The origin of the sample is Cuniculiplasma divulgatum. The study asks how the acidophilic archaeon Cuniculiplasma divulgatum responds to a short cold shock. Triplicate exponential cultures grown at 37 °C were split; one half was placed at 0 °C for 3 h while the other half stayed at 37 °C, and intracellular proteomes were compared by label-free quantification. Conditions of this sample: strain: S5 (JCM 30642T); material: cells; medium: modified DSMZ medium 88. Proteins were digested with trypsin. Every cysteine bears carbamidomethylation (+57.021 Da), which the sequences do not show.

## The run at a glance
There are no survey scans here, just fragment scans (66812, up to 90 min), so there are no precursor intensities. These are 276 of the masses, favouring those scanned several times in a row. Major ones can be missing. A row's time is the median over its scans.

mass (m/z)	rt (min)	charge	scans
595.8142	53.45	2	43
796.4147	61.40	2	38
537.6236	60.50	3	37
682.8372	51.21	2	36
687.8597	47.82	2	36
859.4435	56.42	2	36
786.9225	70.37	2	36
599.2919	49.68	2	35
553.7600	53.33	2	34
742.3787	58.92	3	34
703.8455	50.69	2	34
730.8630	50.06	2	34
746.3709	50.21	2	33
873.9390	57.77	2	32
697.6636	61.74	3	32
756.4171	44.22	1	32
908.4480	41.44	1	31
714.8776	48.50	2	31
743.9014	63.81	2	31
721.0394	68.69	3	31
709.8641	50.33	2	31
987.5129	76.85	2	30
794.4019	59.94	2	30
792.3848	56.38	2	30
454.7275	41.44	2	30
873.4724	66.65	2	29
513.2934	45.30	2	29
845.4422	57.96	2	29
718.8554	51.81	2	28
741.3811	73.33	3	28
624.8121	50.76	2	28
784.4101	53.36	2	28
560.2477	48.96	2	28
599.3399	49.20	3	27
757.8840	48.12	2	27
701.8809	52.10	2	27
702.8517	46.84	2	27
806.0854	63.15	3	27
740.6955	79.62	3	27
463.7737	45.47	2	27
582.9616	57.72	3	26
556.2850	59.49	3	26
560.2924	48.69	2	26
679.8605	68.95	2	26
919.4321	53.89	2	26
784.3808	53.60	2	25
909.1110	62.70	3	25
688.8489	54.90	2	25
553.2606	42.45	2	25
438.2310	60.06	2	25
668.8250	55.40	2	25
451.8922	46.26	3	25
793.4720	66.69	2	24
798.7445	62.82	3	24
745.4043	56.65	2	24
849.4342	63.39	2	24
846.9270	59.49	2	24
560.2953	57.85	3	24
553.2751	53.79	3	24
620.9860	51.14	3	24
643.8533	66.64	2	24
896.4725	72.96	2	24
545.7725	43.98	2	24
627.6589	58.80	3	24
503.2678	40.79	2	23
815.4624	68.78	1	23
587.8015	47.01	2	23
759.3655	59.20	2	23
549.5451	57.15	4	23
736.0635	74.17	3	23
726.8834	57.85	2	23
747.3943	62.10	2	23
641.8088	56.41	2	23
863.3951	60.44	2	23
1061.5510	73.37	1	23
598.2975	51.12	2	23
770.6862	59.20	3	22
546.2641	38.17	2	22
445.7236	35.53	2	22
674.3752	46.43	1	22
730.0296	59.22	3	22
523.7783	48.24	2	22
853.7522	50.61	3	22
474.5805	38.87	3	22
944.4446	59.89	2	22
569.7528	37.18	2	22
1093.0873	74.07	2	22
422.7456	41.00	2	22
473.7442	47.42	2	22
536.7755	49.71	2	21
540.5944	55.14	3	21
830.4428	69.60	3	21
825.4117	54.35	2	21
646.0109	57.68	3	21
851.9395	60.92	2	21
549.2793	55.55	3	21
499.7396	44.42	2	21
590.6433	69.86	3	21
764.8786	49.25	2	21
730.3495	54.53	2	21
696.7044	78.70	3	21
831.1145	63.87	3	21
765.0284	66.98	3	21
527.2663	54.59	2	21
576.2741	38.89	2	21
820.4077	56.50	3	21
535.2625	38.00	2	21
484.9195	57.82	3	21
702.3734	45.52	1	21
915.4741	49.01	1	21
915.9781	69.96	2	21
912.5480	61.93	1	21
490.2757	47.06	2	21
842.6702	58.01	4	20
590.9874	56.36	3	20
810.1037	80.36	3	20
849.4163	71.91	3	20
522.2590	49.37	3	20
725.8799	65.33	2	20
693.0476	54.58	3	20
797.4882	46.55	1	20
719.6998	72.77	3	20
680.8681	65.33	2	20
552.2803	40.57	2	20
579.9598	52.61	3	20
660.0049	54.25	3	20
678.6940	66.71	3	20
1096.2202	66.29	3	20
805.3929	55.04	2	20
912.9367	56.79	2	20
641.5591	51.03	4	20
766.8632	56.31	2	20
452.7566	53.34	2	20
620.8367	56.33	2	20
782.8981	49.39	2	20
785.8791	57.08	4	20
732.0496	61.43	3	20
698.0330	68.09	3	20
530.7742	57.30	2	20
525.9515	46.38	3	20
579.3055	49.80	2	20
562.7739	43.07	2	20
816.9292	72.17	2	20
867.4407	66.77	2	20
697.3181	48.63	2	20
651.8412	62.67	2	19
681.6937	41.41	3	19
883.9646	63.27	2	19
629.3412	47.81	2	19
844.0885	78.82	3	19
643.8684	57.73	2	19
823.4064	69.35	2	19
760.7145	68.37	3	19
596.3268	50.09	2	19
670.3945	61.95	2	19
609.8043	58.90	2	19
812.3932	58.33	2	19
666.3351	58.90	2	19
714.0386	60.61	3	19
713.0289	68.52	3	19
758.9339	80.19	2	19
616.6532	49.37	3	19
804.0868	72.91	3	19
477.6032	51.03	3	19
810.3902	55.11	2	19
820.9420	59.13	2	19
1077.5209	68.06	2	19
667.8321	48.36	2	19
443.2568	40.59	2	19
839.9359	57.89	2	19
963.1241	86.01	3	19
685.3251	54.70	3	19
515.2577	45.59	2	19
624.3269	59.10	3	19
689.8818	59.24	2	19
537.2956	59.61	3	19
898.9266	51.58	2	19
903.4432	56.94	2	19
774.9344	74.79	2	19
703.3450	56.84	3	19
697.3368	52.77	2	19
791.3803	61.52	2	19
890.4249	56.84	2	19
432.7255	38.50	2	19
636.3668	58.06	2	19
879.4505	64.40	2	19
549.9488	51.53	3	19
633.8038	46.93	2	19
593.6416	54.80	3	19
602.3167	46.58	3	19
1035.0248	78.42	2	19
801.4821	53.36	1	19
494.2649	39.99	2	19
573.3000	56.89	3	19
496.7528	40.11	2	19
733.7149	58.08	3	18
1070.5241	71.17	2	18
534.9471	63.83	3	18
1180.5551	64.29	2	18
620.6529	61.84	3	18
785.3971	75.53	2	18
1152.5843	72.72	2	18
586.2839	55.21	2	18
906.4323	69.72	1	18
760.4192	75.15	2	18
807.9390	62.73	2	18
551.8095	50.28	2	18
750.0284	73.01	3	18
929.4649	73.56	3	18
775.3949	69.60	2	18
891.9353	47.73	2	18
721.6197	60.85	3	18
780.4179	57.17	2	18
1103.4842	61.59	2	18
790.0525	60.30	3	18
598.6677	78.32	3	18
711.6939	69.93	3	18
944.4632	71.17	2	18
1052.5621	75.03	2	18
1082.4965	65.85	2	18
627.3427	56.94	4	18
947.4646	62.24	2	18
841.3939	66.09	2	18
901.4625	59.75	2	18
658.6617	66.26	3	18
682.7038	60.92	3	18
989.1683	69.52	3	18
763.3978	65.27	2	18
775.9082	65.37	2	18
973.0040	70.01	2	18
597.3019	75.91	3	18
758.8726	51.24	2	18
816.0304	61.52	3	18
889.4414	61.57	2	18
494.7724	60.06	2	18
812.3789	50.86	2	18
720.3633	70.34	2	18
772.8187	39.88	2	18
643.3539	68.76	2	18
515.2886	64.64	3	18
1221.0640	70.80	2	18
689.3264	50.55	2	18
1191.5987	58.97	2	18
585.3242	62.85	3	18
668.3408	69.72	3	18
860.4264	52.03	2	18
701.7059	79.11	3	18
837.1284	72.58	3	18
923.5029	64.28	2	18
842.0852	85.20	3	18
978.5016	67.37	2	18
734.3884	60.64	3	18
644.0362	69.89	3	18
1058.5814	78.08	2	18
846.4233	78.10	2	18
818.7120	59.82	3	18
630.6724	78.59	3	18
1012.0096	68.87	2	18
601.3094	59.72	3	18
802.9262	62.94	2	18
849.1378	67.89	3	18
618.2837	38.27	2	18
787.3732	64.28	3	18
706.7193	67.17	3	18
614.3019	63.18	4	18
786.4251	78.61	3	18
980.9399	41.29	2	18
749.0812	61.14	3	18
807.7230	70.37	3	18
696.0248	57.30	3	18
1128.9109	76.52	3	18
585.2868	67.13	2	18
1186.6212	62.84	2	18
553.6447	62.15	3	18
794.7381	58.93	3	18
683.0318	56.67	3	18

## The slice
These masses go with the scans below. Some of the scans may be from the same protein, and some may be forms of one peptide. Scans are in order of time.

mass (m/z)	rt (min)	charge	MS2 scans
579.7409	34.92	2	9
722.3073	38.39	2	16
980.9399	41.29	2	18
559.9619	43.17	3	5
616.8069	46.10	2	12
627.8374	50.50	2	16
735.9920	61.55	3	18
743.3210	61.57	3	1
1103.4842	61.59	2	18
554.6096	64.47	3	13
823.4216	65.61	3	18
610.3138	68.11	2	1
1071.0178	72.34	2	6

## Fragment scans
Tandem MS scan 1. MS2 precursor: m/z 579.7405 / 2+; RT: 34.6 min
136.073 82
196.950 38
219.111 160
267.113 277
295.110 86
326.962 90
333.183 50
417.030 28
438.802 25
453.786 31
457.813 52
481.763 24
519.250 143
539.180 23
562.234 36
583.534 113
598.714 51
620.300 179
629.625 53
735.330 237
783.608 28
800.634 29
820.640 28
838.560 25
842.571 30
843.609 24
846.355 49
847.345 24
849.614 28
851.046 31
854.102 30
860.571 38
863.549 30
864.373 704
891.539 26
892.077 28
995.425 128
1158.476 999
Ions assigned:
- 333.183: y3 +TGR
- 519.250: y5 +GE
- 620.300: y6 +T
- 735.330: y7 +D
- 864.373: y8 +E
- 995.425: y9 +M
- 295.110: b2 +YM
- 539.180: b4 +ED
- 846.355: y8-H2O
- 847.345: y8-NH3
- 267.113: a2
- 1158.476: prec
Top hit: YMEDTGETGR [near certain]
From: glycine dehydrogenase (aminomethyl-transferring) (CSP5_0439, A0A1N5T2C0)

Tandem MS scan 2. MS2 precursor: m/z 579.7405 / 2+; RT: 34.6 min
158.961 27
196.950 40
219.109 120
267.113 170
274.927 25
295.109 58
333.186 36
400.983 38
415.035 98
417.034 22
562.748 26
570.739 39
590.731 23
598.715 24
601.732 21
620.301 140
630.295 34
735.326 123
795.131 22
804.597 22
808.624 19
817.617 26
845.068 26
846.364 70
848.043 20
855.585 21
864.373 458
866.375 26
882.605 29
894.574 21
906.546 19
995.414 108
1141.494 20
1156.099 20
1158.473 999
The same precursor as scan 1 and at about the same time. Shared peaks include that scan's b2, y3, y6, y7, y8 and y9.
Ions assigned:
- 333.186: y3 +TGR
- 620.301: y6 +TGE
- 735.326: y7 +D
- 864.373: y8 +E
- 995.414: y9 +M
- 295.109: b2 +YM
- 846.364: y8-H2O
- 267.113: a2
- 570.739: prec-H2O²⁺
- 1158.473: prec
Top hit: YMEDTGETGR [near certain]
From: glycine dehydrogenase (aminomethyl-transferring) (CSP5_0439, A0A1N5T2C0)

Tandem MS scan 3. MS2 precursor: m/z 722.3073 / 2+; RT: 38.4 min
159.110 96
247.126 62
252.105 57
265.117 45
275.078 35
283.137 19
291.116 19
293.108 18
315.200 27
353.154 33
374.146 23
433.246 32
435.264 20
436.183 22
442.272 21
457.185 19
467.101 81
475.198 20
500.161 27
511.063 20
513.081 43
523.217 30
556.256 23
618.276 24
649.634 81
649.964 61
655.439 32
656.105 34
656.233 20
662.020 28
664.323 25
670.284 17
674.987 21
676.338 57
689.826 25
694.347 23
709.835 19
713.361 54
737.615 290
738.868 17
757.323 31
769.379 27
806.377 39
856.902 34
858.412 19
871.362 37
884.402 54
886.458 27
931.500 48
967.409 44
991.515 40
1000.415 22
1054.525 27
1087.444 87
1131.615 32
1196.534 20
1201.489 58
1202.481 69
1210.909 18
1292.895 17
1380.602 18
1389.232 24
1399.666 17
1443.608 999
Ions assigned:
- 436.183: y3 +CEK
- 523.217: y4 +S
- 670.284: y5 +F
- 757.323: y6 +S
- 871.362: y7 +N
- 1000.415: y8 +E
- 1087.444: y9 +S
- 1201.489: y10 +N
- 1443.608: prec
Top hit: EINSENSFSCEK [very likely]
From: glycine dehydrogenase (aminomethyl-transferring) (CSP5_0439, A0A1N5T2C0)

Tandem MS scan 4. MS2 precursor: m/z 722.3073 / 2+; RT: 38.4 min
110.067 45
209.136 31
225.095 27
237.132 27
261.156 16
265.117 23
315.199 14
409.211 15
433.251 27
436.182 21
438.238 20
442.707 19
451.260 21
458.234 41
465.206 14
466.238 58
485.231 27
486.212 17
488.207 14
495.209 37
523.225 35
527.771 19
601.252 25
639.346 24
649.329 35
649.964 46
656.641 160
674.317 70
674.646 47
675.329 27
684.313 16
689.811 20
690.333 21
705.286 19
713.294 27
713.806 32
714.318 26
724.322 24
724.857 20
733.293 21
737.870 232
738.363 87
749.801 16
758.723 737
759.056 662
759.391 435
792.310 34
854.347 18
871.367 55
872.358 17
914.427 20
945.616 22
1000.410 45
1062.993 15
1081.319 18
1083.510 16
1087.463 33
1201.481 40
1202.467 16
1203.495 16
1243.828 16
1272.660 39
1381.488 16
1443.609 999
Same precursor as scan 3 and at about the same time. The peaks in common include scan 3's y3, y4, y7, y8, y9 and y10.
Ions assigned:
- 436.182: y3 +CEK
- 523.225: y4 +S
- 871.367: y7 +NSF
- 1000.410: y8 +E
- 1087.463: y9 +S
- 1201.481: y10 +N
- 601.252: y10²⁺
- 854.347: y7-NH3
- 713.294: prec-H2O²⁺
- 713.806: prec-NH3²⁺
- 1443.609: prec
Top hit: EINSENSFSCEK [very likely]
From: glycine dehydrogenase (aminomethyl-transferring) (CSP5_0439, A0A1N5T2C0)

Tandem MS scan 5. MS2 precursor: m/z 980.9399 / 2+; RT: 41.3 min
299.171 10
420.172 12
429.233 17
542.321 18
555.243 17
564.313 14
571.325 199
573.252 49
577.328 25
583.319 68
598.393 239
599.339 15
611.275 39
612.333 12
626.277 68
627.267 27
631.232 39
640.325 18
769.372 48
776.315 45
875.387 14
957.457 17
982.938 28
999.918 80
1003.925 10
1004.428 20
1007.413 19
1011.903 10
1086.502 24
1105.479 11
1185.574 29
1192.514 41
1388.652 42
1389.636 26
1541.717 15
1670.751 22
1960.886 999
Ions assigned:
- 420.172: y4
- 776.315: y7 +NNQ
- 875.387: y8 +V
- 1004.428: y9 +E
- 1105.479: y10 +T
- 1192.514: y11 +S
- 1388.652: y13 +PV
- 573.252: b5
- 769.372: b7 +PV
- 957.457: b9 +ST
- 1086.502: b10 +E
- 1185.574: b11 +V
- 1541.717: b14 +NNQ
- 1670.751: b15 +E
- 555.243: b5-H2O
- 1960.886: prec
Top hit: QVESEPVSTEVNNQEGSQ [very likely]
From: Large ribosomal subunit protein eL24 (rpl24e, A0A1N5VDG1)

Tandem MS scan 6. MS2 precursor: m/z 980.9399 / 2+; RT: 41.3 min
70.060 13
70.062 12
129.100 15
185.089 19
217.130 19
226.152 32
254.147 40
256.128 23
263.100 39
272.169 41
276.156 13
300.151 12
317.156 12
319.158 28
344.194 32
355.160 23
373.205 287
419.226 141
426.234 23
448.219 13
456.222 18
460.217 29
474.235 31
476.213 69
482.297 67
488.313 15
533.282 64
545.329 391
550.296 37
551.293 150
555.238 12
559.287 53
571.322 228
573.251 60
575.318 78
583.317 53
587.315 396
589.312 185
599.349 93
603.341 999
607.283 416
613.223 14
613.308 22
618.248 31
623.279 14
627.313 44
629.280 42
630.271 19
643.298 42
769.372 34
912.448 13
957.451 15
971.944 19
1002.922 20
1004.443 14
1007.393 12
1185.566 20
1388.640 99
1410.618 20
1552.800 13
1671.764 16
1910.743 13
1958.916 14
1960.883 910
Same precursor as scan 5 and at about the same time. The peaks in common include that scan's b5, b7, b9, b11, y9 and y13.
Ions assigned:
- 1004.443: y9
- 1388.640: y13
- 573.251: b5
- 769.372: b7 +PV
- 957.451: b9 +ST
- 1185.566: b11 +EV
- 555.238: b5-H2O
- 971.944: prec-H2O²⁺
- 1960.883: prec
Top hit: QVESEPVSTEVNNQEGSQ [toss-up]
From: Large ribosomal subunit protein eL24 (rpl24e, A0A1N5VDG1), if the peptide is right

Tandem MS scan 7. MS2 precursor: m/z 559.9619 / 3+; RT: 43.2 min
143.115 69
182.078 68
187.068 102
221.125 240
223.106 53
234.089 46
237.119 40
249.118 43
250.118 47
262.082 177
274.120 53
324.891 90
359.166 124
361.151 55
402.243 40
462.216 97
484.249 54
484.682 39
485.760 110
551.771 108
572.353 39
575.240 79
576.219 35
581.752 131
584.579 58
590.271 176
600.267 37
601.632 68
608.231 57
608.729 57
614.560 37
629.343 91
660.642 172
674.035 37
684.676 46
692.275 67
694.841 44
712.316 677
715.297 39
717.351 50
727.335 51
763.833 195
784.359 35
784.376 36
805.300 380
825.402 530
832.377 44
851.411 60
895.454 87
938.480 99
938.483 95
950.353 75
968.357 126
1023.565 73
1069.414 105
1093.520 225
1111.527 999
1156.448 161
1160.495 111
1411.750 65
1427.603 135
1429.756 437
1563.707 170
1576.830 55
Ions assigned:
- 1023.565: y13
- 629.343: y15²⁺ +PH
- 1429.756: y17 +AT
- 1576.830: y18 +F
- 1411.750: y17-H2O
- 221.125: a2
Top hit: TFATPHGGGGPGAGPVAVK [toss-up]
From: glycine dehydrogenase (aminomethyl-transferring) (CSP5_0439, A0A1N5T2C0), if the peptide is right

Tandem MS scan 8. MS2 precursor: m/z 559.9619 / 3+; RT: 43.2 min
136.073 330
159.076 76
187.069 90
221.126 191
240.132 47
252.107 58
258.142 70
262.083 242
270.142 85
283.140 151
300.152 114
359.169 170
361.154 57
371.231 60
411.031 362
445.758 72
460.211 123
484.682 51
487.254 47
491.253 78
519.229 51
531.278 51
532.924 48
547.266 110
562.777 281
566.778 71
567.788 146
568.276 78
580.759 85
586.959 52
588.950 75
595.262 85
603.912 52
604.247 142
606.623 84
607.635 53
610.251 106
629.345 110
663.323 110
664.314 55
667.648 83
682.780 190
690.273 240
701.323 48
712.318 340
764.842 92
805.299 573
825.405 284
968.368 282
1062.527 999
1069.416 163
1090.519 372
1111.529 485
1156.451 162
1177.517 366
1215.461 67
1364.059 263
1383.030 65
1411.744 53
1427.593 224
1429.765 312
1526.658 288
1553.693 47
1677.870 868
Ions assigned:
- 629.345: y15²⁺
- 1429.765: y17 +AT
- 1411.744: y17-H2O
- 1090.519: b13-H2O
- 221.126: a2
- 1677.870: prec
Top hit: TFATPHGGGGPGAGPVAVK [toss-up]
From: glycine dehydrogenase (aminomethyl-transferring) (CSP5_0439, A0A1N5T2C0), if the peptide is right

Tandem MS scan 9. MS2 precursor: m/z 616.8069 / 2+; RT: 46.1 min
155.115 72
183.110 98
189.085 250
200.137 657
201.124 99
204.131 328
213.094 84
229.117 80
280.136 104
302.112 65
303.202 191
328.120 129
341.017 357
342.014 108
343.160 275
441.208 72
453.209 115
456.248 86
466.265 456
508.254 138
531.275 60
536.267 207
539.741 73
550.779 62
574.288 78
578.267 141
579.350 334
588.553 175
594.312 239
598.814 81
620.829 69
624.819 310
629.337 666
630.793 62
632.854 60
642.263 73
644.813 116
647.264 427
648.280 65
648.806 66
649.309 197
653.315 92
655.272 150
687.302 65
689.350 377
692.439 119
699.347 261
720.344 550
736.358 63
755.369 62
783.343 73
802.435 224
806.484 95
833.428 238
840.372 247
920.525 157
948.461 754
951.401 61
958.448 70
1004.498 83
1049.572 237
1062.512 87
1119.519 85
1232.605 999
Ions assigned:
- 689.350: y6
- 802.435: y7 +I
- 1004.498: y9 +DS
- 1119.519: y10 +D
- 229.117: b2 +LD
- 840.372: b8-H2O
- 201.124: a2
- 1232.605: prec
Top hit: LDDSIAQDDLK [very likely]
From: glycine dehydrogenase (aminomethyl-transferring) (CSP5_0439, A0A1N5T2C0)

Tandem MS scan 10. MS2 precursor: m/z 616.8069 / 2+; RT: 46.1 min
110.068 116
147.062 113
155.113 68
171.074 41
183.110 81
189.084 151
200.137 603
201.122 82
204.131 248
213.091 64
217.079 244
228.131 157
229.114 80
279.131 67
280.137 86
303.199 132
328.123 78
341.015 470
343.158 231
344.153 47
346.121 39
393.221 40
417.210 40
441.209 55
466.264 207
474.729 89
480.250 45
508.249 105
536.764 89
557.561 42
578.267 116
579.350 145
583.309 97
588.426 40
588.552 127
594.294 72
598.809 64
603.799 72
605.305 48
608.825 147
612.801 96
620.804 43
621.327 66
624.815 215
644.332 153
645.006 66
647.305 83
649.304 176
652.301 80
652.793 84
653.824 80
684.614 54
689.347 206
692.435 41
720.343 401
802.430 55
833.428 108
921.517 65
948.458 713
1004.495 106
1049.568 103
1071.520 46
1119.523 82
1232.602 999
Same precursor as scan 9 and at about the same time. Shared peaks include that scan's b2, y6, y7, y9 and y10.
Ions assigned:
- 689.347: y6
- 802.430: y7 +I
- 1004.495: y9 +DS
- 1119.523: y10 +D
- 229.114: b2 +LD
- 201.122: a2
- 1232.602: prec
Top hit: LDDSIAQDDLK [very likely]
From: glycine dehydrogenase (aminomethyl-transferring) (CSP5_0439, A0A1N5T2C0)

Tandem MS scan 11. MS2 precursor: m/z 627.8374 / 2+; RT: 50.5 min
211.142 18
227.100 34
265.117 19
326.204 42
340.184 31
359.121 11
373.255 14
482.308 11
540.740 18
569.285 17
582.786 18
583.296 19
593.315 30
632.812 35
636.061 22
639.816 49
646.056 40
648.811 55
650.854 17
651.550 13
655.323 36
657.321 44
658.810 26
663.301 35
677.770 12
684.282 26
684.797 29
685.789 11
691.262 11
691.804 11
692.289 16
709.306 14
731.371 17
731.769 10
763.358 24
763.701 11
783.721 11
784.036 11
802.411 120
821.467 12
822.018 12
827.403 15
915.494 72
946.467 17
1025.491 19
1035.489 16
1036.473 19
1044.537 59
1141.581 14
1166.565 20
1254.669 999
Ions assigned:
- 373.255: y3 +VVR
- 731.371: y6 +END
- 802.411: y7 +A
- 915.494: y8 +I
- 1044.537: y9 +E
- 1141.581: y10 +P
- 211.142: b2 +LP
- 340.184: b3 +E
- 1254.669: prec
Top hit: LPEIAENDVVR [near certain]
From: glycine dehydrogenase (aminomethyl-transferring) (CSP5_0439, A0A1N5T2C0)

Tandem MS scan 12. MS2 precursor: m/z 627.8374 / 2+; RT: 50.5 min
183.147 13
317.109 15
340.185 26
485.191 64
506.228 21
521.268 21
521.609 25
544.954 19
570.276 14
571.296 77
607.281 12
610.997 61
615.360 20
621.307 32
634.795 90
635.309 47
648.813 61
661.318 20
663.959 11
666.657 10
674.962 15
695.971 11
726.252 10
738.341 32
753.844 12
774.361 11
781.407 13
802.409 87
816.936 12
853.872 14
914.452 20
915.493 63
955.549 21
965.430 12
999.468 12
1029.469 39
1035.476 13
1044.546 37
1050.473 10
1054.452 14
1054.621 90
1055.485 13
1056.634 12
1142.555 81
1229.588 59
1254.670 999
The same precursor as scan 11 and at about the same time. Shared peaks include scan 11's b3, y7, y8 and y9.
Ions assigned:
- 802.409: y7
- 915.493: y8 +I
- 1044.546: y9 +E
- 571.296: y10²⁺ +P
- 340.185: b3 +LPE
- 183.147: a2
- 1254.670: prec
Top hit: LPEIAENDVVR [very likely]
From: glycine dehydrogenase (aminomethyl-transferring) (CSP5_0439, A0A1N5T2C0)

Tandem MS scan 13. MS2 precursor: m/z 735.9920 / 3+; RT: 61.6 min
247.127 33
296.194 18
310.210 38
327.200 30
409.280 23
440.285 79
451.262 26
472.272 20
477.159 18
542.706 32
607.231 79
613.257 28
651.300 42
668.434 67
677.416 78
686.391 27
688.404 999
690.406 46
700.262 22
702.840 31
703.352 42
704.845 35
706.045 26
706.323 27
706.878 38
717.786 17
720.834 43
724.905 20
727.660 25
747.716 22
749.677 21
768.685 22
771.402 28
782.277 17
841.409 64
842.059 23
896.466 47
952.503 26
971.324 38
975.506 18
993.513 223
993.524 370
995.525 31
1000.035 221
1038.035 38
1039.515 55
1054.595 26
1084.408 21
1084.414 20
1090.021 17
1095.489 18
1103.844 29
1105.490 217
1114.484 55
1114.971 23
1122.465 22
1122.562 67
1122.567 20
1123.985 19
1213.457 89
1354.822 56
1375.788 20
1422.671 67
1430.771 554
Ions assigned:
- 451.262: y3 +YIR
- 896.466: y8
- 993.513: y9 +P
- 1122.562: y10 +E
- 971.324: b8
- 1084.408: b9 +I
- 1213.457: b10 +E
- 975.506: y9-H2O
Top hit: ECSFCGTEIEPGTGMVYIR [very likely]
From: Large ribosomal subunit protein eL24 (rpl24e, A0A1N5VDG1)

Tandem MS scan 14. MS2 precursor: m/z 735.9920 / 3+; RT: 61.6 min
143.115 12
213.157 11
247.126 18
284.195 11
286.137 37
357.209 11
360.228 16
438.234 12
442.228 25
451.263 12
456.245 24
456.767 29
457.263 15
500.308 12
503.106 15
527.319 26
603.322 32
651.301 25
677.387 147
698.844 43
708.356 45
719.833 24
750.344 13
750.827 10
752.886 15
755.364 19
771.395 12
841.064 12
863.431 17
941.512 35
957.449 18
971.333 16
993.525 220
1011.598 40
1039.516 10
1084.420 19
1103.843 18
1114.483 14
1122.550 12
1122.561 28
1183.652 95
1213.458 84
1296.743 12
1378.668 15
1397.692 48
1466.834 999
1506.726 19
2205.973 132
Same precursor as scan 13 and at about the same time. Recurring here: scan 13's b8, b9, b10, y3, y9 and y10.
Ions assigned:
- 451.263: y3 +YIR
- 993.525: y9
- 1122.561: y10 +E
- 971.333: b8
- 1084.420: b9 +I
- 1213.458: b10 +E
- 752.886: y14-H2O²⁺
- 2205.973: prec
Top hit: ECSFCGTEIEPGTGMVYIR [toss-up]
From: Large ribosomal subunit protein eL24 (rpl24e, A0A1N5VDG1), if the peptide is right

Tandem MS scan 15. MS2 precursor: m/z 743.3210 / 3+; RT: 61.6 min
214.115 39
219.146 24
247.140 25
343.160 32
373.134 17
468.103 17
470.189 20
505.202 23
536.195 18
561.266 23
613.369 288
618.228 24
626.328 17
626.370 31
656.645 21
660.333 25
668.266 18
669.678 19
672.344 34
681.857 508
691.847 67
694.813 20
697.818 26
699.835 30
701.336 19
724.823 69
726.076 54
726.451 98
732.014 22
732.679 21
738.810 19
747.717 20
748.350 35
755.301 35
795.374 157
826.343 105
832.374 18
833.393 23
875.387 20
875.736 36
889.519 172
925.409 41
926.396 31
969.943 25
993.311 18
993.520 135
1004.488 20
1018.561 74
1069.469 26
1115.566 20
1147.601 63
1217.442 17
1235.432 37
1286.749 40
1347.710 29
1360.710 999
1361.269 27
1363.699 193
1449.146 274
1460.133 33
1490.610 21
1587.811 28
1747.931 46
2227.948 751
Ions assigned: none
Top hit: unidentified

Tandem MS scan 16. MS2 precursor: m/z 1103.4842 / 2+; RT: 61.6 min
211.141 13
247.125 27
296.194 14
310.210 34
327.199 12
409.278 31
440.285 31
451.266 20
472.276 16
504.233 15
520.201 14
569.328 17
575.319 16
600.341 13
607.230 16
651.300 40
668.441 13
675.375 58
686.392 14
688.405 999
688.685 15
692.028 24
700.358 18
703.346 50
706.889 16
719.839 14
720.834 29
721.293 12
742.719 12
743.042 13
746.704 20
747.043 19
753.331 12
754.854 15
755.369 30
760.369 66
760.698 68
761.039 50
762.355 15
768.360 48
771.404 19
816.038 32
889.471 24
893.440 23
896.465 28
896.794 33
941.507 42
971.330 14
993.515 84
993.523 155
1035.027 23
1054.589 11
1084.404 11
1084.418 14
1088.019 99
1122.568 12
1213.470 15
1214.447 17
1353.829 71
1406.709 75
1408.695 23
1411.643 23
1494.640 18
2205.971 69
The same neutral mass as scan 13, at another charge and at about the same time. Recurring here: that scan's b8, b9, b10, y3, y8, y9 and y10.
Ions assigned:
- 451.266: y3 +YIR
- 896.465: y8
- 993.515: y9 +P
- 1122.568: y10 +E
- 971.330: b8
- 1084.404: b9 +I
- 1213.470: b10 +E
- 2205.971: prec
Top hit: ECSFCGTEIEPGTGMVYIR [very likely]
From: Large ribosomal subunit protein eL24 (rpl24e, A0A1N5VDG1)

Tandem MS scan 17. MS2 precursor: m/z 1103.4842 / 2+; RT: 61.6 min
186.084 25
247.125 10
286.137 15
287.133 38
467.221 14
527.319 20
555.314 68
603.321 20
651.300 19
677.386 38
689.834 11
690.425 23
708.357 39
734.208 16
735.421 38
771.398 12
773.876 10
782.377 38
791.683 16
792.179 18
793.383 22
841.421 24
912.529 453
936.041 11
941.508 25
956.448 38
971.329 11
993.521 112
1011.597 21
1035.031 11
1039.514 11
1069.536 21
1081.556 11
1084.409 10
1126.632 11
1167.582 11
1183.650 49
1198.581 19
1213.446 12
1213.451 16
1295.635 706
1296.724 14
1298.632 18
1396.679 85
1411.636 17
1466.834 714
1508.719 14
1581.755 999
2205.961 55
The same precursor as scan 16 and at about the same time. The peaks in common include that scan's b8, b9, b10 and y9.
Ions assigned:
- 993.521: y9
- 971.329: b8
- 1084.409: b9 +I
- 1213.451: b10 +E
- 2205.961: prec
Top hit: ECSFCGTEIEPGTGMVYIR [toss-up]
From: Large ribosomal subunit protein eL24 (rpl24e, A0A1N5VDG1), if the peptide is right

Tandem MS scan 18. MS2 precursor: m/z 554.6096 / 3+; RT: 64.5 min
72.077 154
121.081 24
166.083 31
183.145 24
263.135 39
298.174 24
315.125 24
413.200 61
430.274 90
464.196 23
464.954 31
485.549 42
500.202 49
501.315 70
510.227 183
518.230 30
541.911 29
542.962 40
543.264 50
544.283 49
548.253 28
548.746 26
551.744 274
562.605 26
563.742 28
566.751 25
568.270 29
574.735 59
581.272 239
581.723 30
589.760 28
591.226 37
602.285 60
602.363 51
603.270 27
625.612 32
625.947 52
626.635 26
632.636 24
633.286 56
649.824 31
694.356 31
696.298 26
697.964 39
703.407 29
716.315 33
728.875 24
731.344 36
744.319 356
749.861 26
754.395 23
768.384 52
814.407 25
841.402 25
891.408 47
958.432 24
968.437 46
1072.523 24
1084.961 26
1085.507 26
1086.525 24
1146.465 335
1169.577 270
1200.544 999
Ions assigned:
- 430.274: y4
- 501.315: y5 +A
- 602.363: y6 +T
- 703.407: y7 +T
- 315.125: b3 +ANE
Top hit: ANEALEMAETTAAAIR [very likely]
From: Thioredoxin domain protein (CPM_0801, A0A1R4A6V4)

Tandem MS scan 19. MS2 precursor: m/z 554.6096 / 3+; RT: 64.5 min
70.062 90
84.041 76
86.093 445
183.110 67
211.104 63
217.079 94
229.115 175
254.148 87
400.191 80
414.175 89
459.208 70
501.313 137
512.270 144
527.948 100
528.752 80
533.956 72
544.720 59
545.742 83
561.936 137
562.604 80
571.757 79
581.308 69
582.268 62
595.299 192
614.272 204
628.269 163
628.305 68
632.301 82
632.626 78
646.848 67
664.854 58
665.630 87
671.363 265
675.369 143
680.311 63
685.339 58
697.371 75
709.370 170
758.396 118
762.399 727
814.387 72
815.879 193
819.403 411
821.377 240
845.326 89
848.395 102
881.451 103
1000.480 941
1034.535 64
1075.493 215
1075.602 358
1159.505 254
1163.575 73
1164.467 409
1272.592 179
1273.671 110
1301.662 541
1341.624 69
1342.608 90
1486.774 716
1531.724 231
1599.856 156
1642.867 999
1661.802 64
Ions assigned:
- 501.313: y5
- 1034.535: y10
- 1163.575: y11 +E
- 628.305: b6
Top hit: ANEALEMAETTAAAIR [toss-up]
From: Thioredoxin domain protein (CPM_0801, A0A1R4A6V4), if the peptide is right

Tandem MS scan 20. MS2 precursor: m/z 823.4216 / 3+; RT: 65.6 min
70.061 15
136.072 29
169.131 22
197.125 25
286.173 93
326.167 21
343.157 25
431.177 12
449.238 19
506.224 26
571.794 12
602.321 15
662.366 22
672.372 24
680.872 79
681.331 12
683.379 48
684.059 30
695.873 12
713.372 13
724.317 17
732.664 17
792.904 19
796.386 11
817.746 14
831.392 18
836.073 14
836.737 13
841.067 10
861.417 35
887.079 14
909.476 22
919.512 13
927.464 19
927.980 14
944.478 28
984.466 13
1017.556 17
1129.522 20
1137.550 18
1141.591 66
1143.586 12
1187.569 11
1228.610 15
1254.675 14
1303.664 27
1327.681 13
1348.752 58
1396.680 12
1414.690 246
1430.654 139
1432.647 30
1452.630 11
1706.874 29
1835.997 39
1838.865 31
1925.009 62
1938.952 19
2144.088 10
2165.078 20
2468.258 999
Ions assigned:
- 1141.591: y10
- 1254.675: y11 +L
- 1925.009: y17
- 431.177: b4
- 1327.681: b12
- 683.379: y12-NH3²⁺
- 817.746: prec-NH3³⁺
- 2468.258: prec
Top hit: LDDSIAQDDLKLPEIAENDVVR [toss-up]
From: glycine dehydrogenase (aminomethyl-transferring) (CSP5_0439, A0A1N5T2C0), if the peptide is right

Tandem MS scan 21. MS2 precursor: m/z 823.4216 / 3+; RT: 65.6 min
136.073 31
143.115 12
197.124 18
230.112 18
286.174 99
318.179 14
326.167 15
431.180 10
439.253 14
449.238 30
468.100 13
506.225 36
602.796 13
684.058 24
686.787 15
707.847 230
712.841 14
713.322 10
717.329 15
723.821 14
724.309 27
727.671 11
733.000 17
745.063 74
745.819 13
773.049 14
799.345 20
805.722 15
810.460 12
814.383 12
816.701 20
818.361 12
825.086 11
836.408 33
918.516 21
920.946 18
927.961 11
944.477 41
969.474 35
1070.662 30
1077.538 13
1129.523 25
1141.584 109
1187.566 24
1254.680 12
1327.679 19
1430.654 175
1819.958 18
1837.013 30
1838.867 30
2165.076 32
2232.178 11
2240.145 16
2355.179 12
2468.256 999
Ions assigned:
- 1141.584: y10
- 1254.680: y11 +L
- 2240.145: y20
- 2355.179: y21 +D
- 431.180: b4
- 1327.679: b12
- 449.238: y8-H2O²⁺
- 2468.256: prec
Top hit: LDDSIAQDDLKLPEIAENDVVR [toss-up]
From: glycine dehydrogenase (aminomethyl-transferring) (CSP5_0439, A0A1N5T2C0), if the peptide is right

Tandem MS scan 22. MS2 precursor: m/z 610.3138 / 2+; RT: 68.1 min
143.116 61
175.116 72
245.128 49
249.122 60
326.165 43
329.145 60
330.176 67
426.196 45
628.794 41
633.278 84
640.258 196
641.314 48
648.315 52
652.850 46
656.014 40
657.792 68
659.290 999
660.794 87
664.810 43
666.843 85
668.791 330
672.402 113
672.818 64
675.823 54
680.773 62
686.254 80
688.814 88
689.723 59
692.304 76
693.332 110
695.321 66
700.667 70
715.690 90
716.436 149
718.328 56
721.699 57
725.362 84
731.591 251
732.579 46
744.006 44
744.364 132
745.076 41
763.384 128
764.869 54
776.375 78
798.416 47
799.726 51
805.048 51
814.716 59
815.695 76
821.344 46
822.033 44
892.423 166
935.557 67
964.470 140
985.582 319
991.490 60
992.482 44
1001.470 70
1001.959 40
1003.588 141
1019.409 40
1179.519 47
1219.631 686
Ions assigned: none
Top hit: unassigned

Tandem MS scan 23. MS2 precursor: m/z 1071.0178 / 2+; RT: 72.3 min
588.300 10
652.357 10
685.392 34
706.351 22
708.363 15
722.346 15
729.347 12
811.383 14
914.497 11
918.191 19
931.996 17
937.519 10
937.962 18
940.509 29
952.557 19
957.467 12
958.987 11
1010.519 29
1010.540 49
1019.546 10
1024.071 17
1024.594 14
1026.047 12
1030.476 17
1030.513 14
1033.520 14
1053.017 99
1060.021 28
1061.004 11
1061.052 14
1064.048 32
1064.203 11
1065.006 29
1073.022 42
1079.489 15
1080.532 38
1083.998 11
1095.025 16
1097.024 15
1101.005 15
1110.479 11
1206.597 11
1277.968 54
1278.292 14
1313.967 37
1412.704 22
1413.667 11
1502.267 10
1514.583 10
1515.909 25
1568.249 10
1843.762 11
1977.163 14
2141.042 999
Ions assigned: none
Top hit: no confident match

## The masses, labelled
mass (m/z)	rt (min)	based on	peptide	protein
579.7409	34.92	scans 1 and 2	YMEDTGETGR	glycine dehydrogenase (aminomethyl-transferring) (A0A1N5T2C0)
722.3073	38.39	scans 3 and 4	EINSENSFSCEK	glycine dehydrogenase (aminomethyl-transferring) (A0A1N5T2C0)
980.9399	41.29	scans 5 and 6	QVESEPVSTEVNNQEGSQ	rpl24e
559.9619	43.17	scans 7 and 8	TFATPHGGGGPGAGPVAVK (uncertain)	glycine dehydrogenase (aminomethyl-transferring) (A0A1N5T2C0), if the peptide is right
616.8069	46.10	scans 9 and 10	LDDSIAQDDLK	glycine dehydrogenase (aminomethyl-transferring) (A0A1N5T2C0)
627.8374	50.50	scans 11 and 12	LPEIAENDVVR	glycine dehydrogenase (aminomethyl-transferring) (A0A1N5T2C0)
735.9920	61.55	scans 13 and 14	ECSFCGTEIEPGTGMVYIR	rpl24e
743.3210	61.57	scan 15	unknown	-
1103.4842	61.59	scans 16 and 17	ECSFCGTEIEPGTGMVYIR	rpl24e
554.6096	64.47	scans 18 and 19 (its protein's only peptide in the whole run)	ANEALEMAETTAAAIR	Thioredoxin domain protein (A0A1R4A6V4) (rests on one peptide)
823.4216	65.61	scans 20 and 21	LDDSIAQDDLKLPEIAENDVVR (uncertain)	glycine dehydrogenase (aminomethyl-transferring) (A0A1N5T2C0), if the peptide is right
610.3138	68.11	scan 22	unknown	-
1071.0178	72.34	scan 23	unknown	-

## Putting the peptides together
- Scans 1, 2, 3, 4, 9, 10, 11 and 12: 4 peptides of glycine dehydrogenase (aminomethyl-transferring) (CSP5_0439, A0A1N5T2C0). These scans cover residues 15-26, 32-53 and 149-158 of its 472 residues. Scans 7, 8, 20 and 21 may belong here too.
- Scans 5, 13 and 16: 2 peptides of Large ribosomal subunit protein eL24 (rpl24e, A0A1N5VDG1). These scans cover residues 5-23 and 76-93 of its 93 residues. Scans 6, 14 and 17 may belong here too.